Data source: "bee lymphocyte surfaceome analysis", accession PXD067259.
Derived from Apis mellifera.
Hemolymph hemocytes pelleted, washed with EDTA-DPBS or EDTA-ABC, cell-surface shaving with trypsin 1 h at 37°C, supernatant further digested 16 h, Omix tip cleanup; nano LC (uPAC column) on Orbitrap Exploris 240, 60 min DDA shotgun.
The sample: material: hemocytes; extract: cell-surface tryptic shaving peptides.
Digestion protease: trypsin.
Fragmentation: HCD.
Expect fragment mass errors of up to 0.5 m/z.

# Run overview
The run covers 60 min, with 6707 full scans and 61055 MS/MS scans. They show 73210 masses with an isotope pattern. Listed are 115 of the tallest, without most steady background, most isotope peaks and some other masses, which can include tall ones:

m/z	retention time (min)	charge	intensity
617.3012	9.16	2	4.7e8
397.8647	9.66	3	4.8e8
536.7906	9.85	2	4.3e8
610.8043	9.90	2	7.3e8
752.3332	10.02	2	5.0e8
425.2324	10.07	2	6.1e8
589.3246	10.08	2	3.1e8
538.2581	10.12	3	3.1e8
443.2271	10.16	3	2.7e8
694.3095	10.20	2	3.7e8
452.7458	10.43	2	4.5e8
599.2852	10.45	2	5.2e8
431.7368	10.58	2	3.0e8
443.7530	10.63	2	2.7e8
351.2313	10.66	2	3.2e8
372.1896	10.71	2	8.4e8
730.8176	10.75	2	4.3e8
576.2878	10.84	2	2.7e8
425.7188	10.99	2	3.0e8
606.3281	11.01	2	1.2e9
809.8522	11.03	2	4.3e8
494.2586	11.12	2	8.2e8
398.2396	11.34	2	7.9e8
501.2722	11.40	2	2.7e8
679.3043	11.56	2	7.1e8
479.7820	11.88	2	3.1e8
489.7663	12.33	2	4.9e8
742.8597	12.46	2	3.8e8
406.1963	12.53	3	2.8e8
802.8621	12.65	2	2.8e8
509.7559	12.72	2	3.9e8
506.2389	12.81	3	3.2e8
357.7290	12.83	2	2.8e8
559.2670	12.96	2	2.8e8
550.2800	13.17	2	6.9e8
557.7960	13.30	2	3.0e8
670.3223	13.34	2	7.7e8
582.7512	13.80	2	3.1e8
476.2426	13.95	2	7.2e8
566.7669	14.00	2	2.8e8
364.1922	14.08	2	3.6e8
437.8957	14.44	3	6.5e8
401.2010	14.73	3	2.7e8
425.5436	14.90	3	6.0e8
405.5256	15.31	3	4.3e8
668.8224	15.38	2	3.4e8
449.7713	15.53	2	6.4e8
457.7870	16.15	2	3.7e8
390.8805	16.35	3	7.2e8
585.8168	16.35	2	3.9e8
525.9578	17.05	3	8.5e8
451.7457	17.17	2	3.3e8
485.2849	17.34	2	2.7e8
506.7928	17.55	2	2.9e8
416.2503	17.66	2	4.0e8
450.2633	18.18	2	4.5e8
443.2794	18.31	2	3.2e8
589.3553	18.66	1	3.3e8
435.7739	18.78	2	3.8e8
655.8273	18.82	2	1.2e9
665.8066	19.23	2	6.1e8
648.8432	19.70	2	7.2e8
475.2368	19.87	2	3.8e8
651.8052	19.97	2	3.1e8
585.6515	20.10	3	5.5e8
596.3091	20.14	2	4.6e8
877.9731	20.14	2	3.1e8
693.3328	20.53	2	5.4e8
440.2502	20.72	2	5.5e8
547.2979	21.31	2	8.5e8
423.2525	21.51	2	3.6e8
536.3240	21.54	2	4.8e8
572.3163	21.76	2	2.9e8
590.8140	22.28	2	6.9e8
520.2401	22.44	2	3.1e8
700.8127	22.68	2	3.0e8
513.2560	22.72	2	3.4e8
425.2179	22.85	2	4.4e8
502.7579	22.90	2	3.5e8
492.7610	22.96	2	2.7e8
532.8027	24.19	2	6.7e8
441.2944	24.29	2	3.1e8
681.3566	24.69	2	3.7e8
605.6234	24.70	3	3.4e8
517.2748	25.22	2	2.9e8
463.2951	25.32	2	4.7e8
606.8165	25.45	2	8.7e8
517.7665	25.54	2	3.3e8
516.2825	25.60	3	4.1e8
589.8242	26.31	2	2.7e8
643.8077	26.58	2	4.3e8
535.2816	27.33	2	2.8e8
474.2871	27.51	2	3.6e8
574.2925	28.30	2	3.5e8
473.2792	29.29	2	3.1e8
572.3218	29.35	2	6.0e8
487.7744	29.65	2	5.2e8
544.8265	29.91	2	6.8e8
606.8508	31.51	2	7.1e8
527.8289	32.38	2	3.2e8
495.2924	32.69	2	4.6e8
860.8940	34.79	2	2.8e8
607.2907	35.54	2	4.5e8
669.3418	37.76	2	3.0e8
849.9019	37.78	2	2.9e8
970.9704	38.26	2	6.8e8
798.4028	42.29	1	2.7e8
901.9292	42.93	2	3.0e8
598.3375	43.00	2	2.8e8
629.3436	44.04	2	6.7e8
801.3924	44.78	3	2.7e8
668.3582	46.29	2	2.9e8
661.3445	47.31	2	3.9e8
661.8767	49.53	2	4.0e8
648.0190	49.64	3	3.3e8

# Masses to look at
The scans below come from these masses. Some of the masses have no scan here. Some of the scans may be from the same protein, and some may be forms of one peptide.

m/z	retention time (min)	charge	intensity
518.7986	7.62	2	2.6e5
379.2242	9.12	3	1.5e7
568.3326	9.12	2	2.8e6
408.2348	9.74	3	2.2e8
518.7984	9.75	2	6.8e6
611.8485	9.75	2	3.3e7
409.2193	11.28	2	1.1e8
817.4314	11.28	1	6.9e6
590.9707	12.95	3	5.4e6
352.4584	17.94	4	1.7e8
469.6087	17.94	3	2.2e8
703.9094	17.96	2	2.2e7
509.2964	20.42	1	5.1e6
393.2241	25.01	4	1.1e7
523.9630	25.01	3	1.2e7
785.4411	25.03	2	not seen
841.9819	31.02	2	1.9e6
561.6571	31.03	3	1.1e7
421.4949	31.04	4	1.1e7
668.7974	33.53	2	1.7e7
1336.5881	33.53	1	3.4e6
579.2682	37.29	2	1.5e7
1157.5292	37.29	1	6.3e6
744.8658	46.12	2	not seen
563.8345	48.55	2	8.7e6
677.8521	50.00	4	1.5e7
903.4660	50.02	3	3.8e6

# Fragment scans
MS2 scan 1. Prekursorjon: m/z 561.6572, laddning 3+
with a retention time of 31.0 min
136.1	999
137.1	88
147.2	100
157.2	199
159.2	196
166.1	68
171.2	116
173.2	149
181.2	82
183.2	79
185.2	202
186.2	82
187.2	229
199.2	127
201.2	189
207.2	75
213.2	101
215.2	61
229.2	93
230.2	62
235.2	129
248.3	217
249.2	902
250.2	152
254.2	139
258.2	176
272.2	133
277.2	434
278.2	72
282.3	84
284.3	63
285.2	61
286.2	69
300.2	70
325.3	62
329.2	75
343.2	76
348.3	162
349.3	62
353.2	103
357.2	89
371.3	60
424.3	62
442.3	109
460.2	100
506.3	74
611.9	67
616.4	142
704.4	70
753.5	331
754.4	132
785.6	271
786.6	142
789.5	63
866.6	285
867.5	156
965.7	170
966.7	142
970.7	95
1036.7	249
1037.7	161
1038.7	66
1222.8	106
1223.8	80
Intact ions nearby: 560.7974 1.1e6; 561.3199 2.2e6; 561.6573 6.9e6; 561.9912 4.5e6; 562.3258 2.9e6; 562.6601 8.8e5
Assigned peaks: 147.2 y1; 248.3 y2; 460.2 y4; 616.4 y5; 753.5 y6; 866.6 y7; 965.7 y8; 1036.7 y9; 1222.8 y11; 611.9 y11 2+; 785.6 y14 2+; 277.2 b2; 348.3 b3; 442.3 y4-H2O; 249.2 a2; 136.1 imm Y; 754.4 y6 isotope; 867.5 y7 isotope; 1037.7 y9 isotope
Assignment: LYALSVAVIHRPDTK (99%)
Source protein: Hexamerin 70b (Hex70b, Q6J4Q1)

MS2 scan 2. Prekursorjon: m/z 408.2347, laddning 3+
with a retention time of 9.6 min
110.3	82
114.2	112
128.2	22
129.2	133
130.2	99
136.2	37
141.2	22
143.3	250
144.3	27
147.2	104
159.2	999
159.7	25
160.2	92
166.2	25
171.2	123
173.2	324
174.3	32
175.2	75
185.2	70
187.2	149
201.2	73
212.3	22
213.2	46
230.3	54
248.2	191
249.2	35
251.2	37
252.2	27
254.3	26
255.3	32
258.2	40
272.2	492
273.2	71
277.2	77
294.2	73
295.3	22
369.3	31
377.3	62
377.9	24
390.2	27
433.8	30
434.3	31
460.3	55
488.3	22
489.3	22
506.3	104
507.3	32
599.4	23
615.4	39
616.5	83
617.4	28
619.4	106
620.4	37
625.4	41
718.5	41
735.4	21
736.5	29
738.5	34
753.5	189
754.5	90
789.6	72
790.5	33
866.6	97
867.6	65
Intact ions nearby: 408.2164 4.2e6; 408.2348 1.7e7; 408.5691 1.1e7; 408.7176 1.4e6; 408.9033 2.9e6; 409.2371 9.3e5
Relative to scan 1, this peptide measures about 460.27 Da lighter. Shared peaks include that scan's y1, y2, y4, y5, y6 and y7.
Assigned peaks: 147.2 y1; 248.2 y2; 460.3 y4; 616.5 y5; 753.5 y6; 377.3 y6 2+; 866.6 y7; 433.8 y7 2+; 187.2 b2; 258.2 b3; 488.3 b9 2+; 129.2 y1-H2O; 159.2 a2; 110.3 imm H; 617.4 y5 isotope; 754.5 y6 isotope; 867.6 y7 isotope
Assignment: SVAVIHRPDTK (99%)
Source protein: Hexamerin 70b (Hex70b, Q6J4Q1)

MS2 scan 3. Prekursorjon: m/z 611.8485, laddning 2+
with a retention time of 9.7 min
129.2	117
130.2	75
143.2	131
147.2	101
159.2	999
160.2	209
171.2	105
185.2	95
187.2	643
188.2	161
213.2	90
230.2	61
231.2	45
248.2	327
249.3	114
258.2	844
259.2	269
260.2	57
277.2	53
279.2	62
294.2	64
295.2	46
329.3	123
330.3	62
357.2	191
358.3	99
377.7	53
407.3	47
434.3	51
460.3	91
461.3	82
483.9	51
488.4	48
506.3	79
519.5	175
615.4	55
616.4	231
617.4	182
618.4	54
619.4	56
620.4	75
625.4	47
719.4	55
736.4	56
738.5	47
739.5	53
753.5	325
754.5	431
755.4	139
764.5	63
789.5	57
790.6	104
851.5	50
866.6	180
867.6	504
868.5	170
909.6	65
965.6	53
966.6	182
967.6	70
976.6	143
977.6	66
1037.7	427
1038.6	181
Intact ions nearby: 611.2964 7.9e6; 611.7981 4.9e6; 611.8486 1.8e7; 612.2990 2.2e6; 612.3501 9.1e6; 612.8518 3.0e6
Same neutral mass as scan 2, at another charge and at about the same time. Shared peaks include scan 2's b2, b3, y1, y2, y4, y5, y6 and y7.
Assigned peaks: 147.2 y1; 248.2 y2; 460.3 y4; 616.4 y5; 753.5 y6; 866.6 y7; 965.6 y8; 187.2 b2; 258.2 b3; 357.2 b4; 129.2 y1-H2O; 736.4 y6-NH3; 159.2 a2; 329.3 a4
Assignment: SVAVIHRPDTK (99%)
Source protein: Hexamerin 70b (Hex70b, Q6J4Q1)

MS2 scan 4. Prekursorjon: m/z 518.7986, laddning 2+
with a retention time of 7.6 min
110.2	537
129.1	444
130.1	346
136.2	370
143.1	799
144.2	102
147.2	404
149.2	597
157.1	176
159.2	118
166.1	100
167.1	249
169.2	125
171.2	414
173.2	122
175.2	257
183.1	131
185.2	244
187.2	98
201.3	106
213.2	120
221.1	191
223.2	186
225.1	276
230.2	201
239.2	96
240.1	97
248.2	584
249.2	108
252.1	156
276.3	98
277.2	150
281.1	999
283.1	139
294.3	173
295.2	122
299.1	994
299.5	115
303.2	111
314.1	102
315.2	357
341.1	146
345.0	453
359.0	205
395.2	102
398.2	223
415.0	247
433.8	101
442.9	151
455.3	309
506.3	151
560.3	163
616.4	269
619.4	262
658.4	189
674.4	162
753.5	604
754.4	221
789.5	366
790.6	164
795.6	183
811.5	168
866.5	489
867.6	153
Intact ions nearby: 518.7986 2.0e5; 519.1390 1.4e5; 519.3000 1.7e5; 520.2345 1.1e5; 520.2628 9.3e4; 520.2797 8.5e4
Compared with scan 2, this peptide measures about 186.10 Da lighter. Shared peaks include that scan's y1, y2, y5, y6, y7 and y7 2+.
Assigned peaks: 147.2 y1; 248.2 y2; 616.4 y5; 753.5 y6; 866.5 y7; 433.8 y7 2+; 171.2 b2; 674.4 b6; 789.5 b7; 129.1 y1-H2O; 143.1 a2; 110.2 imm H; 754.4 y6 isotope; 790.6 b7 isotope; 867.6 y7 isotope
Assignment: AVIHRPDTK (99%)
Source protein: Hexamerin 70b (Hex70b, Q6J4Q1)

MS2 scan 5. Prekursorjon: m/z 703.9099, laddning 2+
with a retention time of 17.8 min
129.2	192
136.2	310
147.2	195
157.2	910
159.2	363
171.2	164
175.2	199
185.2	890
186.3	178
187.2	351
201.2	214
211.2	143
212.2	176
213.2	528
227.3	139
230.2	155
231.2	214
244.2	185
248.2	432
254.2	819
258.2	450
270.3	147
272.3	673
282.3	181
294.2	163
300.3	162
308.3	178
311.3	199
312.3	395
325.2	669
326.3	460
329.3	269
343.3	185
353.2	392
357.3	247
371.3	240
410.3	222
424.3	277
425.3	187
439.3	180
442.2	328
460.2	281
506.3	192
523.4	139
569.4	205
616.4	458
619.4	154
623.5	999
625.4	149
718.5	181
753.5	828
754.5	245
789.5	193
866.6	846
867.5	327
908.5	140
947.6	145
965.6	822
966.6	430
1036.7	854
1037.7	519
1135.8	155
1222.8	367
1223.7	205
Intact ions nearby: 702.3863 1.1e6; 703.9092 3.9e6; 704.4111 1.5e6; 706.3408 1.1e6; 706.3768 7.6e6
Against scan 3, the neutral mass is about 184.12 Da heavier. Recurring here: that scan's y1, y2, y4, y5, y6, y7 and y8. Shifted by that mass: that scan's b2 to 371.3 (b4 here), b3 to 442.2 (b5 here).
Assigned peaks: 147.2 y1; 248.2 y2; 460.2 y4; 616.4 y5; 753.5 y6; 866.6 y7; 965.6 y8; 1036.7 y9; 1135.8 y10; 1222.8 y11; 185.2 b2; 272.3 b3; 371.3 b4; 442.2 b5; 129.2 y1-H2O; 230.2 y2-H2O; 231.2 y2-NH3; 254.2 b3-H2O; 353.2 b4-H2O; 424.3 b5-H2O; 157.2 a2; 244.2 a3; 343.3 a4; 947.6 b9 or y8-H2O; 754.5 y6 isotope; 867.5 y7 isotope; 966.6 y8 isotope; 1037.7 y9 isotope; 1223.7 y11 isotope
Assignment: ALSVAVIHRPDTK (99%)
Source protein: Hexamerin 70b (Hex70b, Q6J4Q1)

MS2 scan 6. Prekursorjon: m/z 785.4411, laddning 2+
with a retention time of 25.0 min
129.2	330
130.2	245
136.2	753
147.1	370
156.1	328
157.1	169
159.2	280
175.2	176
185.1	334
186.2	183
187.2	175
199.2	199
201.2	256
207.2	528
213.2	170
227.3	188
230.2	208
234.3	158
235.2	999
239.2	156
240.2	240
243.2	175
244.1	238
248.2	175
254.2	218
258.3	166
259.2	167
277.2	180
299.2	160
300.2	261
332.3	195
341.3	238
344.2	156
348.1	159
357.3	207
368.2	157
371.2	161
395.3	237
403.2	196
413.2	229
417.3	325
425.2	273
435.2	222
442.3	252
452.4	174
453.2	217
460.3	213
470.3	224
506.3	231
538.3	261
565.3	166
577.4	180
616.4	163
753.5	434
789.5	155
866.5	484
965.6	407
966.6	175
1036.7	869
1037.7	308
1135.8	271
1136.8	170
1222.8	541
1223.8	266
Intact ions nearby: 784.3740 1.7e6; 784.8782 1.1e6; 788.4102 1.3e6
Relative to scan 1, the neutral mass is about 113.08 Da lighter. The peaks in common include that scan's y2, y4, y5, y6, y7, y8, y9 and y11. Moved by the same mass: that scan's b3 to 235.2 (b2 here).
Assigned peaks: 147.1 y1; 248.2 y2; 460.3 y4; 616.4 y5; 753.5 y6; 866.5 y7; 965.6 y8; 1036.7 y9; 1135.8 y10; 1222.8 y11; 235.2 b2; 348.1 b3; 435.2 b4; 129.2 y1-H2O; 230.2 y2-H2O; 442.3 y4-H2O; 417.3 b4-H2O; 207.2 a2; 506.3 a5; 577.4 a6; 966.6 y8 isotope; 1037.7 y9 isotope; 1136.8 y10 isotope; 1223.8 y11 isotope
Assignment: YALSVAVIHRPDTK (99%)
Source protein: Hexamerin 70b (Hex70b, Q6J4Q1)

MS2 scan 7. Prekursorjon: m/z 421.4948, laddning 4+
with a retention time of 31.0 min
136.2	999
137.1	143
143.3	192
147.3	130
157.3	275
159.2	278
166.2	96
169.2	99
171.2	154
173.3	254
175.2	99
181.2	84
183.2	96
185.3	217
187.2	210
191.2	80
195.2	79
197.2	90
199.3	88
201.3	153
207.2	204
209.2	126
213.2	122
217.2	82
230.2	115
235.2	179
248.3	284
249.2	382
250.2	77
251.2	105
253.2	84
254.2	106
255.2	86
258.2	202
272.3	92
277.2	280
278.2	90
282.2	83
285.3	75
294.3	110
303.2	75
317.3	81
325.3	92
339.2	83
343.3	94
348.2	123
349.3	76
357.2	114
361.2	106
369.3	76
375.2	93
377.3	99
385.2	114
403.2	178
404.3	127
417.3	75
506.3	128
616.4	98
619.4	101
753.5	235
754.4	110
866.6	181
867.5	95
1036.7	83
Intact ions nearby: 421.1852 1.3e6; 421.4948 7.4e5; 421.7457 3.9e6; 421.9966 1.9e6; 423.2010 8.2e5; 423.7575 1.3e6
The same neutral mass as scan 1, at another charge and at about the same time. Recurring here: scan 1's b2, b3, y1, y2, y5, y6, y7 and y9.
Assigned peaks: 147.3 y1; 248.3 y2; 616.4 y5; 753.5 y6; 377.3 y6 2+; 866.6 y7; 1036.7 y9; 277.2 b2; 348.2 b3; 230.2 y2-H2O; 249.2 a2; 619.4 a6; 417.3 precursor-H2O 4+; 136.2 imm Y; 754.4 y6 isotope; 867.5 y7 isotope
Assignment: LYALSVAVIHRPDTK (99%)
Source protein: Hexamerin 70b (Hex70b, Q6J4Q1)

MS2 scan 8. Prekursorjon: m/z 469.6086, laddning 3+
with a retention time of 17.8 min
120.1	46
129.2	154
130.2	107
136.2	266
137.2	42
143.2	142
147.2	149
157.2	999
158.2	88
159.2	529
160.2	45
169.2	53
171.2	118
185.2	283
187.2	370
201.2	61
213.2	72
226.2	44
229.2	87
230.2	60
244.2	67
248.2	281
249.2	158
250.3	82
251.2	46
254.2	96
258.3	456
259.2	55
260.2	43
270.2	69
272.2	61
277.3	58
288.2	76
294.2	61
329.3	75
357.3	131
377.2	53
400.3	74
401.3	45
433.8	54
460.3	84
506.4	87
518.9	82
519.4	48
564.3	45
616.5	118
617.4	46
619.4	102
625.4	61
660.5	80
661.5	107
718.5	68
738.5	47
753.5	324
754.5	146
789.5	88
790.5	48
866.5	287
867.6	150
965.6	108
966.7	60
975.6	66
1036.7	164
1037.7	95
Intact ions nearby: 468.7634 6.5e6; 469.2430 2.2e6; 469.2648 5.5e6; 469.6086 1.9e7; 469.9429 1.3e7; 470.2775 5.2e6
Same neutral mass as scan 5, at another charge and at about the same time. The peaks in common include scan 5's y1, y2, y4, y5, y6, y7, y8 and y9.
Assigned peaks: 147.2 y1; 248.2 y2; 460.3 y4; 616.5 y5; 753.5 y6; 377.2 y6 2+; 866.5 y7; 433.8 y7 2+; 965.6 y8; 1036.7 y9; 518.9 y9 2+; 185.2 b2; 272.2 b3; 129.2 y1-H2O; 254.2 b3-H2O; 157.2 a2; 244.2 a3; 617.4 y5 isotope; 754.5 y6 isotope; 867.6 y7 isotope; 966.7 y8 isotope; 1037.7 y9 isotope
Assignment: ALSVAVIHRPDTK (99%)
Source protein: Hexamerin 70b (Hex70b, Q6J4Q1)

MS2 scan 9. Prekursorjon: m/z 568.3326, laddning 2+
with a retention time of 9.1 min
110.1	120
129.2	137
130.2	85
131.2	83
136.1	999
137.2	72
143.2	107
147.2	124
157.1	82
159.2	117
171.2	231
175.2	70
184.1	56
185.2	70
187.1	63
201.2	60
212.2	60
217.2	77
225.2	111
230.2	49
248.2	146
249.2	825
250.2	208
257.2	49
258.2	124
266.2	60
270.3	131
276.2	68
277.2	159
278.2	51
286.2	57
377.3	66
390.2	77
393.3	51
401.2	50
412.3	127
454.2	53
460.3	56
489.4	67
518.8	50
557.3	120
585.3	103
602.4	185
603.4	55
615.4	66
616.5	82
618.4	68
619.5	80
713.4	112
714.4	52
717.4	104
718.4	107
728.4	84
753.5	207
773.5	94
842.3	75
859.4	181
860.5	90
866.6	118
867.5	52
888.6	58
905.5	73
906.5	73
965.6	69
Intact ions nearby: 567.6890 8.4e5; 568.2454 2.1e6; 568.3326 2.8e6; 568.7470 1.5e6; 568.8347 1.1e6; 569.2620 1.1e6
Relative to scan 2, the neutral mass is about 87.03 Da lighter. Recurring here: scan 2's y1, y2, y4, y5, y6, y6 2+ and y7. Shifted by that mass: that scan's b3 to 171.2 (b2 here).
Assigned peaks: 147.2 y1; 248.2 y2; 460.3 y4; 616.5 y5; 753.5 y6; 377.3 y6 2+; 866.6 y7; 965.6 y8; 518.8 y9 2+; 171.2 b2; 270.3 b3; 773.5 b7; 888.6 b8; 129.2 y1-H2O; 230.2 y2-H2O; 143.2 a2; 110.1 imm H; 867.5 y7 isotope
Assignment: VAVIHRPDTK (99%)
Source protein: Hexamerin 70b (Hex70b, Q6J4Q1)

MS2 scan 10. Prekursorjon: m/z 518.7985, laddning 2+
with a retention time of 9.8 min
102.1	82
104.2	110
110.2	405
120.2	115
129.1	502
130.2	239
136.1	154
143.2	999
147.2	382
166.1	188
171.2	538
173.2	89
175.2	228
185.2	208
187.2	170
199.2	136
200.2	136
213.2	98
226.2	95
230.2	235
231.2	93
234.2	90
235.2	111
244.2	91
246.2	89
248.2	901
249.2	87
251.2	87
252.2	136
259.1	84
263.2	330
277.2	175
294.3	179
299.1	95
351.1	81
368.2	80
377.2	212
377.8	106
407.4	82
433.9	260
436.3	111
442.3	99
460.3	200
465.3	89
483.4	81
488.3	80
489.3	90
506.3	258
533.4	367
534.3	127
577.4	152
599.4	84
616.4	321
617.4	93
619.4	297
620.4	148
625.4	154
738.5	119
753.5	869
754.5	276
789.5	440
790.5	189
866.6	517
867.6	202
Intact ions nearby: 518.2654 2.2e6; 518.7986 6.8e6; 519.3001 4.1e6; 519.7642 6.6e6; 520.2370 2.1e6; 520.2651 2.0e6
The same precursor as scan 4, but 2 min later. The peaks in common include that scan's b2, b7, y1, y2, y5, y6, y7 and y7 2+.
Assigned peaks: 147.2 y1; 248.2 y2; 460.3 y4; 616.4 y5; 753.5 y6; 377.2 y6 2+; 866.6 y7; 433.9 y7 2+; 483.4 y8 2+; 171.2 b2; 577.4 b5; 789.5 b7; 129.1 y1-H2O; 230.2 y2-H2O; 442.3 y4-H2O; 599.4 y5-NH3; 143.2 a2; 110.2 imm H; 617.4 y5 isotope; 754.5 y6 isotope; 790.5 b7 isotope; 867.6 y7 isotope
Assignment: AVIHRPDTK (99%)
Source protein: Hexamerin 70b (Hex70b, Q6J4Q1)

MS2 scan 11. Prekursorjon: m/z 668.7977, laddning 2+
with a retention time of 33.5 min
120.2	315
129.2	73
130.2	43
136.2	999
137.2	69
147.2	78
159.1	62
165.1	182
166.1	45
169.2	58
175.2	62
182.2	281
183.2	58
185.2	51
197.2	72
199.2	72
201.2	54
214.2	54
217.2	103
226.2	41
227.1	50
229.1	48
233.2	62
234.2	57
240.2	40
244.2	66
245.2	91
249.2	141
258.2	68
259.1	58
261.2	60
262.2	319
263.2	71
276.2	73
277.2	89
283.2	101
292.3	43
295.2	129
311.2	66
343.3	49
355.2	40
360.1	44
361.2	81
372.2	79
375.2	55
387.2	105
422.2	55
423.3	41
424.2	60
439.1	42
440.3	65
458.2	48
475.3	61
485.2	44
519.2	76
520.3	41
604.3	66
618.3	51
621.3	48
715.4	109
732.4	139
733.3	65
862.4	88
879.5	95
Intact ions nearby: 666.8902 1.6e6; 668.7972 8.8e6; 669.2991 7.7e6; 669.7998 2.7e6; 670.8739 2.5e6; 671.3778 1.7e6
Assigned peaks: 182.2 y1; 295.2 y2; 862.4 y6; 262.2 b2; 361.2 b3; 475.3 b4; 604.3 b5; 732.4 b6; 879.5 b7; 165.1 y1-NH3; 277.2 y2-H2O; 440.3 y3-H2O; 244.2 b2-H2O; 245.2 b2-NH3; 343.3 b3-H2O; 715.4 b6-NH3; 136.2 imm Y
Assignment: FNVNEQM[Oxidation]YLY (99%)
Source protein: Hexamerin 70b (Hex70b, Q6J4Q1)

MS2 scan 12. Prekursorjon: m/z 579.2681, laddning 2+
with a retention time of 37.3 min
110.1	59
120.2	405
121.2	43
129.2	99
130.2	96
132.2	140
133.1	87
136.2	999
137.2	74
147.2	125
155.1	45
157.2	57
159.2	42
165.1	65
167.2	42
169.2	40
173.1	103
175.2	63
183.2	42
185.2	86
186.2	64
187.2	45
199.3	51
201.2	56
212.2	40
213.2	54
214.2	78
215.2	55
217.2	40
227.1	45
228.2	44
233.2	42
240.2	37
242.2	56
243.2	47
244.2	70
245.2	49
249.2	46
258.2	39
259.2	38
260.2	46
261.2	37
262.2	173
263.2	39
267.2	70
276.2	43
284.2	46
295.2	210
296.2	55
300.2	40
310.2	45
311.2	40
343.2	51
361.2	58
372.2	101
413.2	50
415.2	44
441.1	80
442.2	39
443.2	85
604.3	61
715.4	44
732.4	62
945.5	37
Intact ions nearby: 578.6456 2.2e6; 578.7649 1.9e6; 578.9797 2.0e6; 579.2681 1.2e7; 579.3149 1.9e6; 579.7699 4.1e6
Relative to scan 11, the neutral mass is about 179.06 Da lighter. The peaks in common include that scan's b2, b3, b5 and b6.
Assigned peaks: 132.2 y1; 295.2 y2; 262.2 b2; 361.2 b3; 604.3 b5; 732.4 b6; 244.2 b2-H2O; 343.2 b3-H2O; 715.4 b6-NH3; 136.2 imm Y
Assignment: FNVNEQMYL (99%)
Source protein: Hexamerin 70b (Hex70b, Q6J4Q1)

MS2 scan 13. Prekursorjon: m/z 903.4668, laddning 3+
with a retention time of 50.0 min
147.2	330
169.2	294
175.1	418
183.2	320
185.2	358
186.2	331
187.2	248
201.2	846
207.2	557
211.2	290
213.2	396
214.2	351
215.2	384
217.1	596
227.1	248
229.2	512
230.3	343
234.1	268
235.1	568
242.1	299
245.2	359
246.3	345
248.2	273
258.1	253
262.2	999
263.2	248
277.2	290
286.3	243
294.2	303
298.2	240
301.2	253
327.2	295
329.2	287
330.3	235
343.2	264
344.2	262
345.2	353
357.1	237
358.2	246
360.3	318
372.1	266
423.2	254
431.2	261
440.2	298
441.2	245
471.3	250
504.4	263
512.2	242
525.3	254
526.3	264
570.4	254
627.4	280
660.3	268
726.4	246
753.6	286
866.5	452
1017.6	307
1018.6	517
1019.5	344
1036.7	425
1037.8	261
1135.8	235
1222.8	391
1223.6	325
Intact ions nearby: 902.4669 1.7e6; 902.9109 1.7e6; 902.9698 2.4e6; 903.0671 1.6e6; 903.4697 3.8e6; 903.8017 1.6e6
Relative to scan 7, this peptide measures about 1025.43 Da heavier. Recurring here: scan 7's y1, y2, y6, y7 and y9.
Assigned peaks: 147.2 y1; 248.2 y2; 753.6 y6; 866.5 y7; 1036.7 y9; 1135.8 y10; 1222.8 y11; 262.2 b2; 570.4 b9 2+; 245.2 b2-NH3; 343.2 b3-H2O; 1037.8 y9 isotope; 1223.6 y11 isotope
Assignment: FNVNEQMYLYALSVAVIHRPDTK (90%)
Source protein: Hexamerin 70b (Hex70b, Q6J4Q1)

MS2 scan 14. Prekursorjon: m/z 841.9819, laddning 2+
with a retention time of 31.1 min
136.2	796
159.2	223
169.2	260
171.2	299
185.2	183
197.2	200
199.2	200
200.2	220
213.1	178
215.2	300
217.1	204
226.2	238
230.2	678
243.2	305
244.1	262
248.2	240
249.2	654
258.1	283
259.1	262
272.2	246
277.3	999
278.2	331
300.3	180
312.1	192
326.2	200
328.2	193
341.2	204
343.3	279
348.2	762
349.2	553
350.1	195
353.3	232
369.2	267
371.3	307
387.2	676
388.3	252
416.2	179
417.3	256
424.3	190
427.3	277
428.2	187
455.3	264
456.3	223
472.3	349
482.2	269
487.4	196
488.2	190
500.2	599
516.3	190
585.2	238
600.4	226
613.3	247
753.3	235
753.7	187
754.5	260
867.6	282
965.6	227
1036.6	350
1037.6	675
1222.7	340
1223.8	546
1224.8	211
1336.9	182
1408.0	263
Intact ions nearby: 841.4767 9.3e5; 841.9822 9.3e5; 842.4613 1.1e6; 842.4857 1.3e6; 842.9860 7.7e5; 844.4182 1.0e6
The same neutral mass as scan 1, at another charge and at about the same time. The peaks in common include scan 1's b2, b3, y2, y6, y8, y9 and y11.
Assigned peaks: 248.2 y2; 753.3 y6; 965.6 y8; 1036.6 y9; 1222.7 y11; 277.3 b2; 348.2 b3; 1223.8 b11; 230.2 y2-H2O; 249.2 a2; 136.2 imm Y; 1224.8 b11 isotope
Assignment: LYALSVAVIHRPDTK (98%)
Source protein: Hexamerin 70b (Hex70b, Q6J4Q1)

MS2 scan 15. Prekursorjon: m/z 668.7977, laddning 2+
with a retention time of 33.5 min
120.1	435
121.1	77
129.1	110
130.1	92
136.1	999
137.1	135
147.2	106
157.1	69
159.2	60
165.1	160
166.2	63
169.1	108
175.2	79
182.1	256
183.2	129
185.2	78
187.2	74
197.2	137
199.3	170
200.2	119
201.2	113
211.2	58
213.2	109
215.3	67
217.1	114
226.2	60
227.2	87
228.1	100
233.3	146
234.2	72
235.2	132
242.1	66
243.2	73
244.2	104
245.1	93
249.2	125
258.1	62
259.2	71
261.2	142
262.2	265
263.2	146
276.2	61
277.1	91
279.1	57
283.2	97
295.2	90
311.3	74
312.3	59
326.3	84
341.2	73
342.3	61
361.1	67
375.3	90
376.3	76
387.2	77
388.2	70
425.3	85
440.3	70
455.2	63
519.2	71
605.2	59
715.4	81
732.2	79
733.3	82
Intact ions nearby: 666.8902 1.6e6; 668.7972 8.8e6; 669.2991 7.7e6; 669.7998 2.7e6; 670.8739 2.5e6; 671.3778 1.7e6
Same precursor as scan 11 and at about the same time. Shared peaks include scan 11's b2, b3, b6, y1 and y2.
Assigned peaks: 182.1 y1; 295.2 y2; 605.2 y4; 733.3 y5; 262.2 b2; 361.1 b3; 732.2 b6; 277.1 y2-H2O; 440.3 y3-H2O; 244.2 b2-H2O; 715.4 b6-NH3 or y5-H2O; 136.1 imm Y
Assignment: FNVNEQM[Oxidation]YLY (99%)
Source protein: Hexamerin 70b (Hex70b, Q6J4Q1)

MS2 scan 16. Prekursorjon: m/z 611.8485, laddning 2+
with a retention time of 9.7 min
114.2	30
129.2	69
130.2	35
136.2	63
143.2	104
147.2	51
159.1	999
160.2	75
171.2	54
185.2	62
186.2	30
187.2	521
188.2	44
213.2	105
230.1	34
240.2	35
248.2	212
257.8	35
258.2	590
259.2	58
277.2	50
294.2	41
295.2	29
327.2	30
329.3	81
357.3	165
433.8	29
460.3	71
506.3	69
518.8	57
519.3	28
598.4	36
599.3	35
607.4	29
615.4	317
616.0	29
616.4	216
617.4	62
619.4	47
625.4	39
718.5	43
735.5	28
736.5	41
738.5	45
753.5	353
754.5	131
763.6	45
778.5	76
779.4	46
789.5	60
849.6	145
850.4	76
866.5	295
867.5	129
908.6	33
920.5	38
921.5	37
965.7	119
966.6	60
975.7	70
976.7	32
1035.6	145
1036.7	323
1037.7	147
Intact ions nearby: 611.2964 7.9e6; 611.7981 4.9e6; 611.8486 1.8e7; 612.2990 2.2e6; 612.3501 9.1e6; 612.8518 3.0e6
The same precursor as scan 3 and at about the same time. Shared peaks include scan 3's b4, y1, y2, y4, y5, y6, y7 and y8.
Assigned peaks: 147.2 y1; 248.2 y2; 460.3 y4; 616.4 y5; 753.5 y6; 866.5 y7; 433.8 y7 2+; 965.7 y8; 1036.7 y9; 187.2 b2; 258.2 b3; 357.3 b4; 607.4 b6; 763.6 b7; 975.7 b9; 129.2 y1-H2O; 598.4 y5-H2O; 736.5 y6-NH3; 849.6 y7-NH3; 240.2 b3-H2O; 159.1 a2; 329.3 a4; 617.4 y5 isotope; 754.5 y6 isotope; 850.4 y7-NH3 isotope; 867.5 y7 isotope; 966.6 y8 isotope; 976.7 b9 isotope; 1037.7 y9 isotope
Assignment: SVAVIHRPDTK (99%)
Source protein: Hexamerin 70b (Hex70b, Q6J4Q1)

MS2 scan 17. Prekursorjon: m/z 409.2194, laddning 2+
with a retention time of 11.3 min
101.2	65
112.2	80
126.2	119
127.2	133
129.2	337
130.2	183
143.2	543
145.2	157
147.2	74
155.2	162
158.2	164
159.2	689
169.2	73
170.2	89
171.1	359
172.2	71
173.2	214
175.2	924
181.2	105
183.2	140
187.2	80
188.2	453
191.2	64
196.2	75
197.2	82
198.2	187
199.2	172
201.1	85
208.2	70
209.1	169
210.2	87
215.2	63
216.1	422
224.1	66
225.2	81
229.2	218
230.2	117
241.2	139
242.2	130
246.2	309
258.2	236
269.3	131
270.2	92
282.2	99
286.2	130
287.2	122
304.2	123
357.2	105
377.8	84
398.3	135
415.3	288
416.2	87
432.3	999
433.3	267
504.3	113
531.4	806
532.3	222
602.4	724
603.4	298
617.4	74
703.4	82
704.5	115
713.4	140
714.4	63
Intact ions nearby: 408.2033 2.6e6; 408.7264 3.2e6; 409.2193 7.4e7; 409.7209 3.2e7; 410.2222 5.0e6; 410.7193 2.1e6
Assigned peaks: 175.2 y1; 246.2 y2; 432.3 y3; 531.4 y4; 602.4 y5; 703.4 y6; 216.1 b2; 287.2 b3; 158.2 y1-NH3; 229.2 y2-NH3; 415.3 y3-NH3; 198.2 b2-H2O; 269.3 b3-H2O; 188.2 a2; 159.2 imm W; 416.2 y3-NH3 isotope; 433.3 y3 isotope; 532.3 y4 isotope; 603.4 y5 isotope
Assignment: NTAVWAR (99%)
Source protein: Hexamerin 70b (Hex70b, Q6J4Q1)

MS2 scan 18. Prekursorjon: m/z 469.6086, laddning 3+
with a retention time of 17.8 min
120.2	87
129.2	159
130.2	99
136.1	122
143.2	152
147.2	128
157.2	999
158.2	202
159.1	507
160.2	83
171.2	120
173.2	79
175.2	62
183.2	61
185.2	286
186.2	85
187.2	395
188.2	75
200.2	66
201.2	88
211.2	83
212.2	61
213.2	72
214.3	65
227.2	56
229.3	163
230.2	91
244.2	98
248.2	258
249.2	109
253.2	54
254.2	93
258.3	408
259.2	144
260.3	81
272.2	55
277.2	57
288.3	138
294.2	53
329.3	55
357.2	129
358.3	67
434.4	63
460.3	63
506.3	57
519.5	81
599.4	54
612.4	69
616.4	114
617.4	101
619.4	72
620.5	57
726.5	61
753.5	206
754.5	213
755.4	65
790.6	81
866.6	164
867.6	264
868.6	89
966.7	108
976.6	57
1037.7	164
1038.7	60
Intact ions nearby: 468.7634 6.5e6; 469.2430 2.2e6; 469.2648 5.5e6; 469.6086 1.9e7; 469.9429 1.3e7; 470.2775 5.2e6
The same precursor as scan 8 and at about the same time. Shared peaks include scan 8's b2, b3, y1, y2, y4, y5, y6 and y7.
Assigned peaks: 147.2 y1; 248.2 y2; 460.3 y4; 616.4 y5; 753.5 y6; 866.6 y7; 185.2 b2; 272.2 b3; 129.2 y1-H2O; 599.4 y5-NH3; 254.2 b3-H2O; 157.2 a2; 244.2 a3
Assignment: ALSVAVIHRPDTK (99%)
Source protein: Hexamerin 70b (Hex70b, Q6J4Q1)

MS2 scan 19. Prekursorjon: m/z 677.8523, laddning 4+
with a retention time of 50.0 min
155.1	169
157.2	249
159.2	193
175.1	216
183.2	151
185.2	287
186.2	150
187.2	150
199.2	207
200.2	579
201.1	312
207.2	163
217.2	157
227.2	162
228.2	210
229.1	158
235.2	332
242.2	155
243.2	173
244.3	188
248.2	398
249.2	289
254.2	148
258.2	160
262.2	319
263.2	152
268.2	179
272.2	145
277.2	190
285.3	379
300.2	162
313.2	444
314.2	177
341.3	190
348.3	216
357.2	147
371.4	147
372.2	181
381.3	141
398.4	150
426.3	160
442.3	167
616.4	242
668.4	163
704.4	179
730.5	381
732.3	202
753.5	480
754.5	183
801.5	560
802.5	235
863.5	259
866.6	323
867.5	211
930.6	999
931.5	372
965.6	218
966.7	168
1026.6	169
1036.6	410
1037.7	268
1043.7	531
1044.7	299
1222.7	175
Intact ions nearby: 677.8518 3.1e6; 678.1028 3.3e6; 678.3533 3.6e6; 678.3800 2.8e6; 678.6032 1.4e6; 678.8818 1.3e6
Same neutral mass as scan 13, at another charge and at about the same time. The peaks in common include that scan's b2, y2, y6, y7, y9 and y11.
Assigned peaks: 248.2 y2; 616.4 y5; 753.5 y6; 866.6 y7; 965.6 y8; 1036.6 y9; 1222.7 y11; 668.4 y12 2+; 262.2 b2; 732.3 b6; 863.5 b7; 1026.6 b8; 442.3 y4-H2O; 244.3 b2-H2O; 704.4 a6 or y13 2+; 754.5 y6 isotope; 867.5 y7 isotope; 966.7 y8 isotope; 1037.7 y9 isotope
Assignment: FNVNEQMYLYALSVAVIHRPDTK (99%)
Source protein: Hexamerin 70b (Hex70b, Q6J4Q1)

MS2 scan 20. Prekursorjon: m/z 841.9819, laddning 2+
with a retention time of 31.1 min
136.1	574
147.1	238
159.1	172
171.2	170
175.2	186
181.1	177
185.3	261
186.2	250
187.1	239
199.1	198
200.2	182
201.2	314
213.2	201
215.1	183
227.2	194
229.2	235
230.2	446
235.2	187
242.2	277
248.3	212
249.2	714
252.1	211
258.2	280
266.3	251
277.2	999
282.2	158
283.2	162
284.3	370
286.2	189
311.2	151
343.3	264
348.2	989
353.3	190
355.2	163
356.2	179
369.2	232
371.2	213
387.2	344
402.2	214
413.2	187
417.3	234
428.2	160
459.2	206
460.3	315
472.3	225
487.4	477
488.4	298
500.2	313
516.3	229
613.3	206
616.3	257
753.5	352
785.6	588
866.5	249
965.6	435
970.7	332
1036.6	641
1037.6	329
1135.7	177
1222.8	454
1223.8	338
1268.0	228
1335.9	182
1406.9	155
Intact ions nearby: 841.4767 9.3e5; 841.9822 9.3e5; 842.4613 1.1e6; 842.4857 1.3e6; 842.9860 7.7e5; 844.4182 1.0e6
The same precursor as scan 14 and at about the same time. Recurring here: that scan's b2, b3, y2, y6, y8, y9 and y11.
Assigned peaks: 147.1 y1; 248.3 y2; 460.3 y4; 616.3 y5; 753.5 y6; 866.5 y7; 965.6 y8; 1036.6 y9; 1135.7 y10; 1222.8 y11; 1335.9 y12; 1406.9 y13; 785.6 y14 2+; 277.2 b2; 348.2 b3; 230.2 y2-H2O; 249.2 a2; 136.1 imm Y; 1037.6 y9 isotope
Assignment: LYALSVAVIHRPDTK (99%)
Source protein: Hexamerin 70b (Hex70b, Q6J4Q1)

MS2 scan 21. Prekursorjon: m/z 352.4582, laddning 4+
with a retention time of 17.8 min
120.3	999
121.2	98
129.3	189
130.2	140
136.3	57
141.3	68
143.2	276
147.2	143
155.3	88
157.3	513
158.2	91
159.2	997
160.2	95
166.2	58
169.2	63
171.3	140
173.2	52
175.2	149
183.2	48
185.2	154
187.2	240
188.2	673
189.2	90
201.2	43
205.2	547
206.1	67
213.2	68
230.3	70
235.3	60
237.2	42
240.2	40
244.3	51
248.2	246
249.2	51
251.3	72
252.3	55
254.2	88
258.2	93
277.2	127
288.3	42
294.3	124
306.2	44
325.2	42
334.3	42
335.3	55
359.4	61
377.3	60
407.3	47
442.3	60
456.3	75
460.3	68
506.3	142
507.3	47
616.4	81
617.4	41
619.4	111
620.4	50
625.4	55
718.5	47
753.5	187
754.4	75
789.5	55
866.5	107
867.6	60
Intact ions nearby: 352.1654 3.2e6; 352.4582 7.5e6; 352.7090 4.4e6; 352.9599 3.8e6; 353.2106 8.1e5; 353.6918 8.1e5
Same neutral mass as scan 8, in a different charge state and at about the same time. The peaks in common include that scan's b2, y1, y2, y4, y5, y6, y6 2+ and y7.
Assigned peaks: 147.2 y1; 248.2 y2; 460.3 y4; 616.4 y5; 753.5 y6; 377.3 y6 2+; 866.5 y7; 185.2 b2; 129.3 y1-H2O; 230.3 y2-H2O; 254.2 b3-H2O; 157.3 a2; 244.3 a3; 617.4 y5 isotope; 754.4 y6 isotope; 867.6 y7 isotope
Assignment: ALSVAVIHRPDTK (99%)
Source protein: Hexamerin 70b (Hex70b, Q6J4Q1)

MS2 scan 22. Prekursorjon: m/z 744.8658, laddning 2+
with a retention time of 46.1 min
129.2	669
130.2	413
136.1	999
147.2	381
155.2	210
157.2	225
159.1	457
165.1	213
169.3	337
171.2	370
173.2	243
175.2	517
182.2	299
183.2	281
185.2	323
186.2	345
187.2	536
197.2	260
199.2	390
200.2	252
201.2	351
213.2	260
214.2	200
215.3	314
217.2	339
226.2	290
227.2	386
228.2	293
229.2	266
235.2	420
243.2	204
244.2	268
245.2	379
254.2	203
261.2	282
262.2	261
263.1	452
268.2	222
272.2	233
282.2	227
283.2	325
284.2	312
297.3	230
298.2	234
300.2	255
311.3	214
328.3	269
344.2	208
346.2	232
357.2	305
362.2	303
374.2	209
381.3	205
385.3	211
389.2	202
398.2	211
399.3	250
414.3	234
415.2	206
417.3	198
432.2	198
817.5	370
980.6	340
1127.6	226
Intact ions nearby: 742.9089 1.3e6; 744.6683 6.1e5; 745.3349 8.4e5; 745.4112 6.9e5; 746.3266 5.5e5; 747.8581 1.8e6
Assigned peaks: 175.2 y1; 432.2 y3; 817.5 y7; 980.6 y8; 1127.6 y9; 263.1 b2; 362.2 b3; 157.2 y1-H2O; 414.3 y3-H2O; 245.2 b2-H2O; 344.2 b3-H2O; 235.2 a2; 136.1 imm Y; 159.1 imm W
Assignment: FDVFYNTAVWAR (99%)
Source protein: Hexamerin 70b (Hex70b, Q6J4Q1)

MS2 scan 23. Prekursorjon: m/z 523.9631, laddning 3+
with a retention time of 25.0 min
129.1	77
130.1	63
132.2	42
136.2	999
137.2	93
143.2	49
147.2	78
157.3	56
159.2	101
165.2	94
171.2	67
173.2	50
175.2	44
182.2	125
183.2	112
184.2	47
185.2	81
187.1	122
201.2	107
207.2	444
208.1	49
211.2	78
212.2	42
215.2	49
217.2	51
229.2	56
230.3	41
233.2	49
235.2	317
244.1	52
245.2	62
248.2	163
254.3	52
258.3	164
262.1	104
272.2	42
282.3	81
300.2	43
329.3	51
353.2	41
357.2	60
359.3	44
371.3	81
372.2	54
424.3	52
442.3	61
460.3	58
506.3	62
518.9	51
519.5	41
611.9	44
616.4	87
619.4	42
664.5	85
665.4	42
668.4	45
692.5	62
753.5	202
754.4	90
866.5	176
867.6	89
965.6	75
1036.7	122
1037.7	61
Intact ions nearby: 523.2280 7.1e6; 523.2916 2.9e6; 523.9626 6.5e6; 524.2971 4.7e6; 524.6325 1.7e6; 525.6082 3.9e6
Same neutral mass as scan 6, in a different charge state and at about the same time. Recurring here: that scan's y1, y2, y4, y5, y6, y7, y8 and y9.
Assigned peaks: 147.2 y1; 248.2 y2; 182.2 y3 2+; 460.3 y4; 616.4 y5; 753.5 y6; 866.5 y7; 965.6 y8; 1036.7 y9; 518.9 y9 2+; 611.9 y11 2+; 668.4 y12 2+; 235.2 b2; 371.3 b10 3+; 129.1 y1-H2O; 442.3 y4-H2O; 217.2 b2-H2O; 207.2 a2; 136.2 imm Y; 754.4 y6 isotope; 867.6 y7 isotope; 1037.7 y9 isotope
Assignment: YALSVAVIHRPDTK (99%)
Source protein: Hexamerin 70b (Hex70b, Q6J4Q1)

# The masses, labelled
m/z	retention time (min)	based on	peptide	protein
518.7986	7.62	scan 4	AVIHRPDTK	Hex70b
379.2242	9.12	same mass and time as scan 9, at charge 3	VAVIHRPDTK	Hex70b
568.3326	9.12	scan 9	VAVIHRPDTK	Hex70b
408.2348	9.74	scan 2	SVAVIHRPDTK	Hex70b
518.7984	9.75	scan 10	AVIHRPDTK	Hex70b
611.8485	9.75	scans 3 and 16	SVAVIHRPDTK	Hex70b
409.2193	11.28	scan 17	NTAVWAR	Hex70b
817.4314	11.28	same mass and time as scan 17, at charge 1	NTAVWAR	Hex70b
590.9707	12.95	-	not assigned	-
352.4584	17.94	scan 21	ALSVAVIHRPDTK	Hex70b
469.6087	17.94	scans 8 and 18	ALSVAVIHRPDTK	Hex70b
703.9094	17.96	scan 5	ALSVAVIHRPDTK	Hex70b
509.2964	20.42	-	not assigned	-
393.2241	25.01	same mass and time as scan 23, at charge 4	YALSVAVIHRPDTK	Hex70b
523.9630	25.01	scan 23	YALSVAVIHRPDTK	Hex70b
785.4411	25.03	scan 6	YALSVAVIHRPDTK	Hex70b
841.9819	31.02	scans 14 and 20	LYALSVAVIHRPDTK	Hex70b
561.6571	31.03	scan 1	LYALSVAVIHRPDTK	Hex70b
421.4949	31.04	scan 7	LYALSVAVIHRPDTK	Hex70b
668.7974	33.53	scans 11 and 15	FNVNEQM[Oxidation]YLY	Hex70b
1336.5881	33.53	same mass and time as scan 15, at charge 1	FNVNEQM[Oxidation]YLY	Hex70b
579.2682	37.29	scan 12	FNVNEQMYL	Hex70b
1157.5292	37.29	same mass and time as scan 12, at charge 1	FNVNEQMYL	Hex70b
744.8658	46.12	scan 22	FDVFYNTAVWAR	Hex70b
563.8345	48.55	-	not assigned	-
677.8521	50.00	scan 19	FNVNEQMYLYALSVAVIHRPDTK	Hex70b
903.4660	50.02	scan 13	FNVNEQMYLYALSVAVIHRPDTK	Hex70b

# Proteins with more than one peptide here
- Scans 1, 2, 3, 4, 5, 6, 7, 8, 9, 10, 11, 12, 13, 14, 15, 16, 17, 18, 19, 20, 21, 22 and 23: 11 peptides of Hexamerin 70b (Hex70b, Q6J4Q1). These scans cover residues 119-153 of its 683 residues.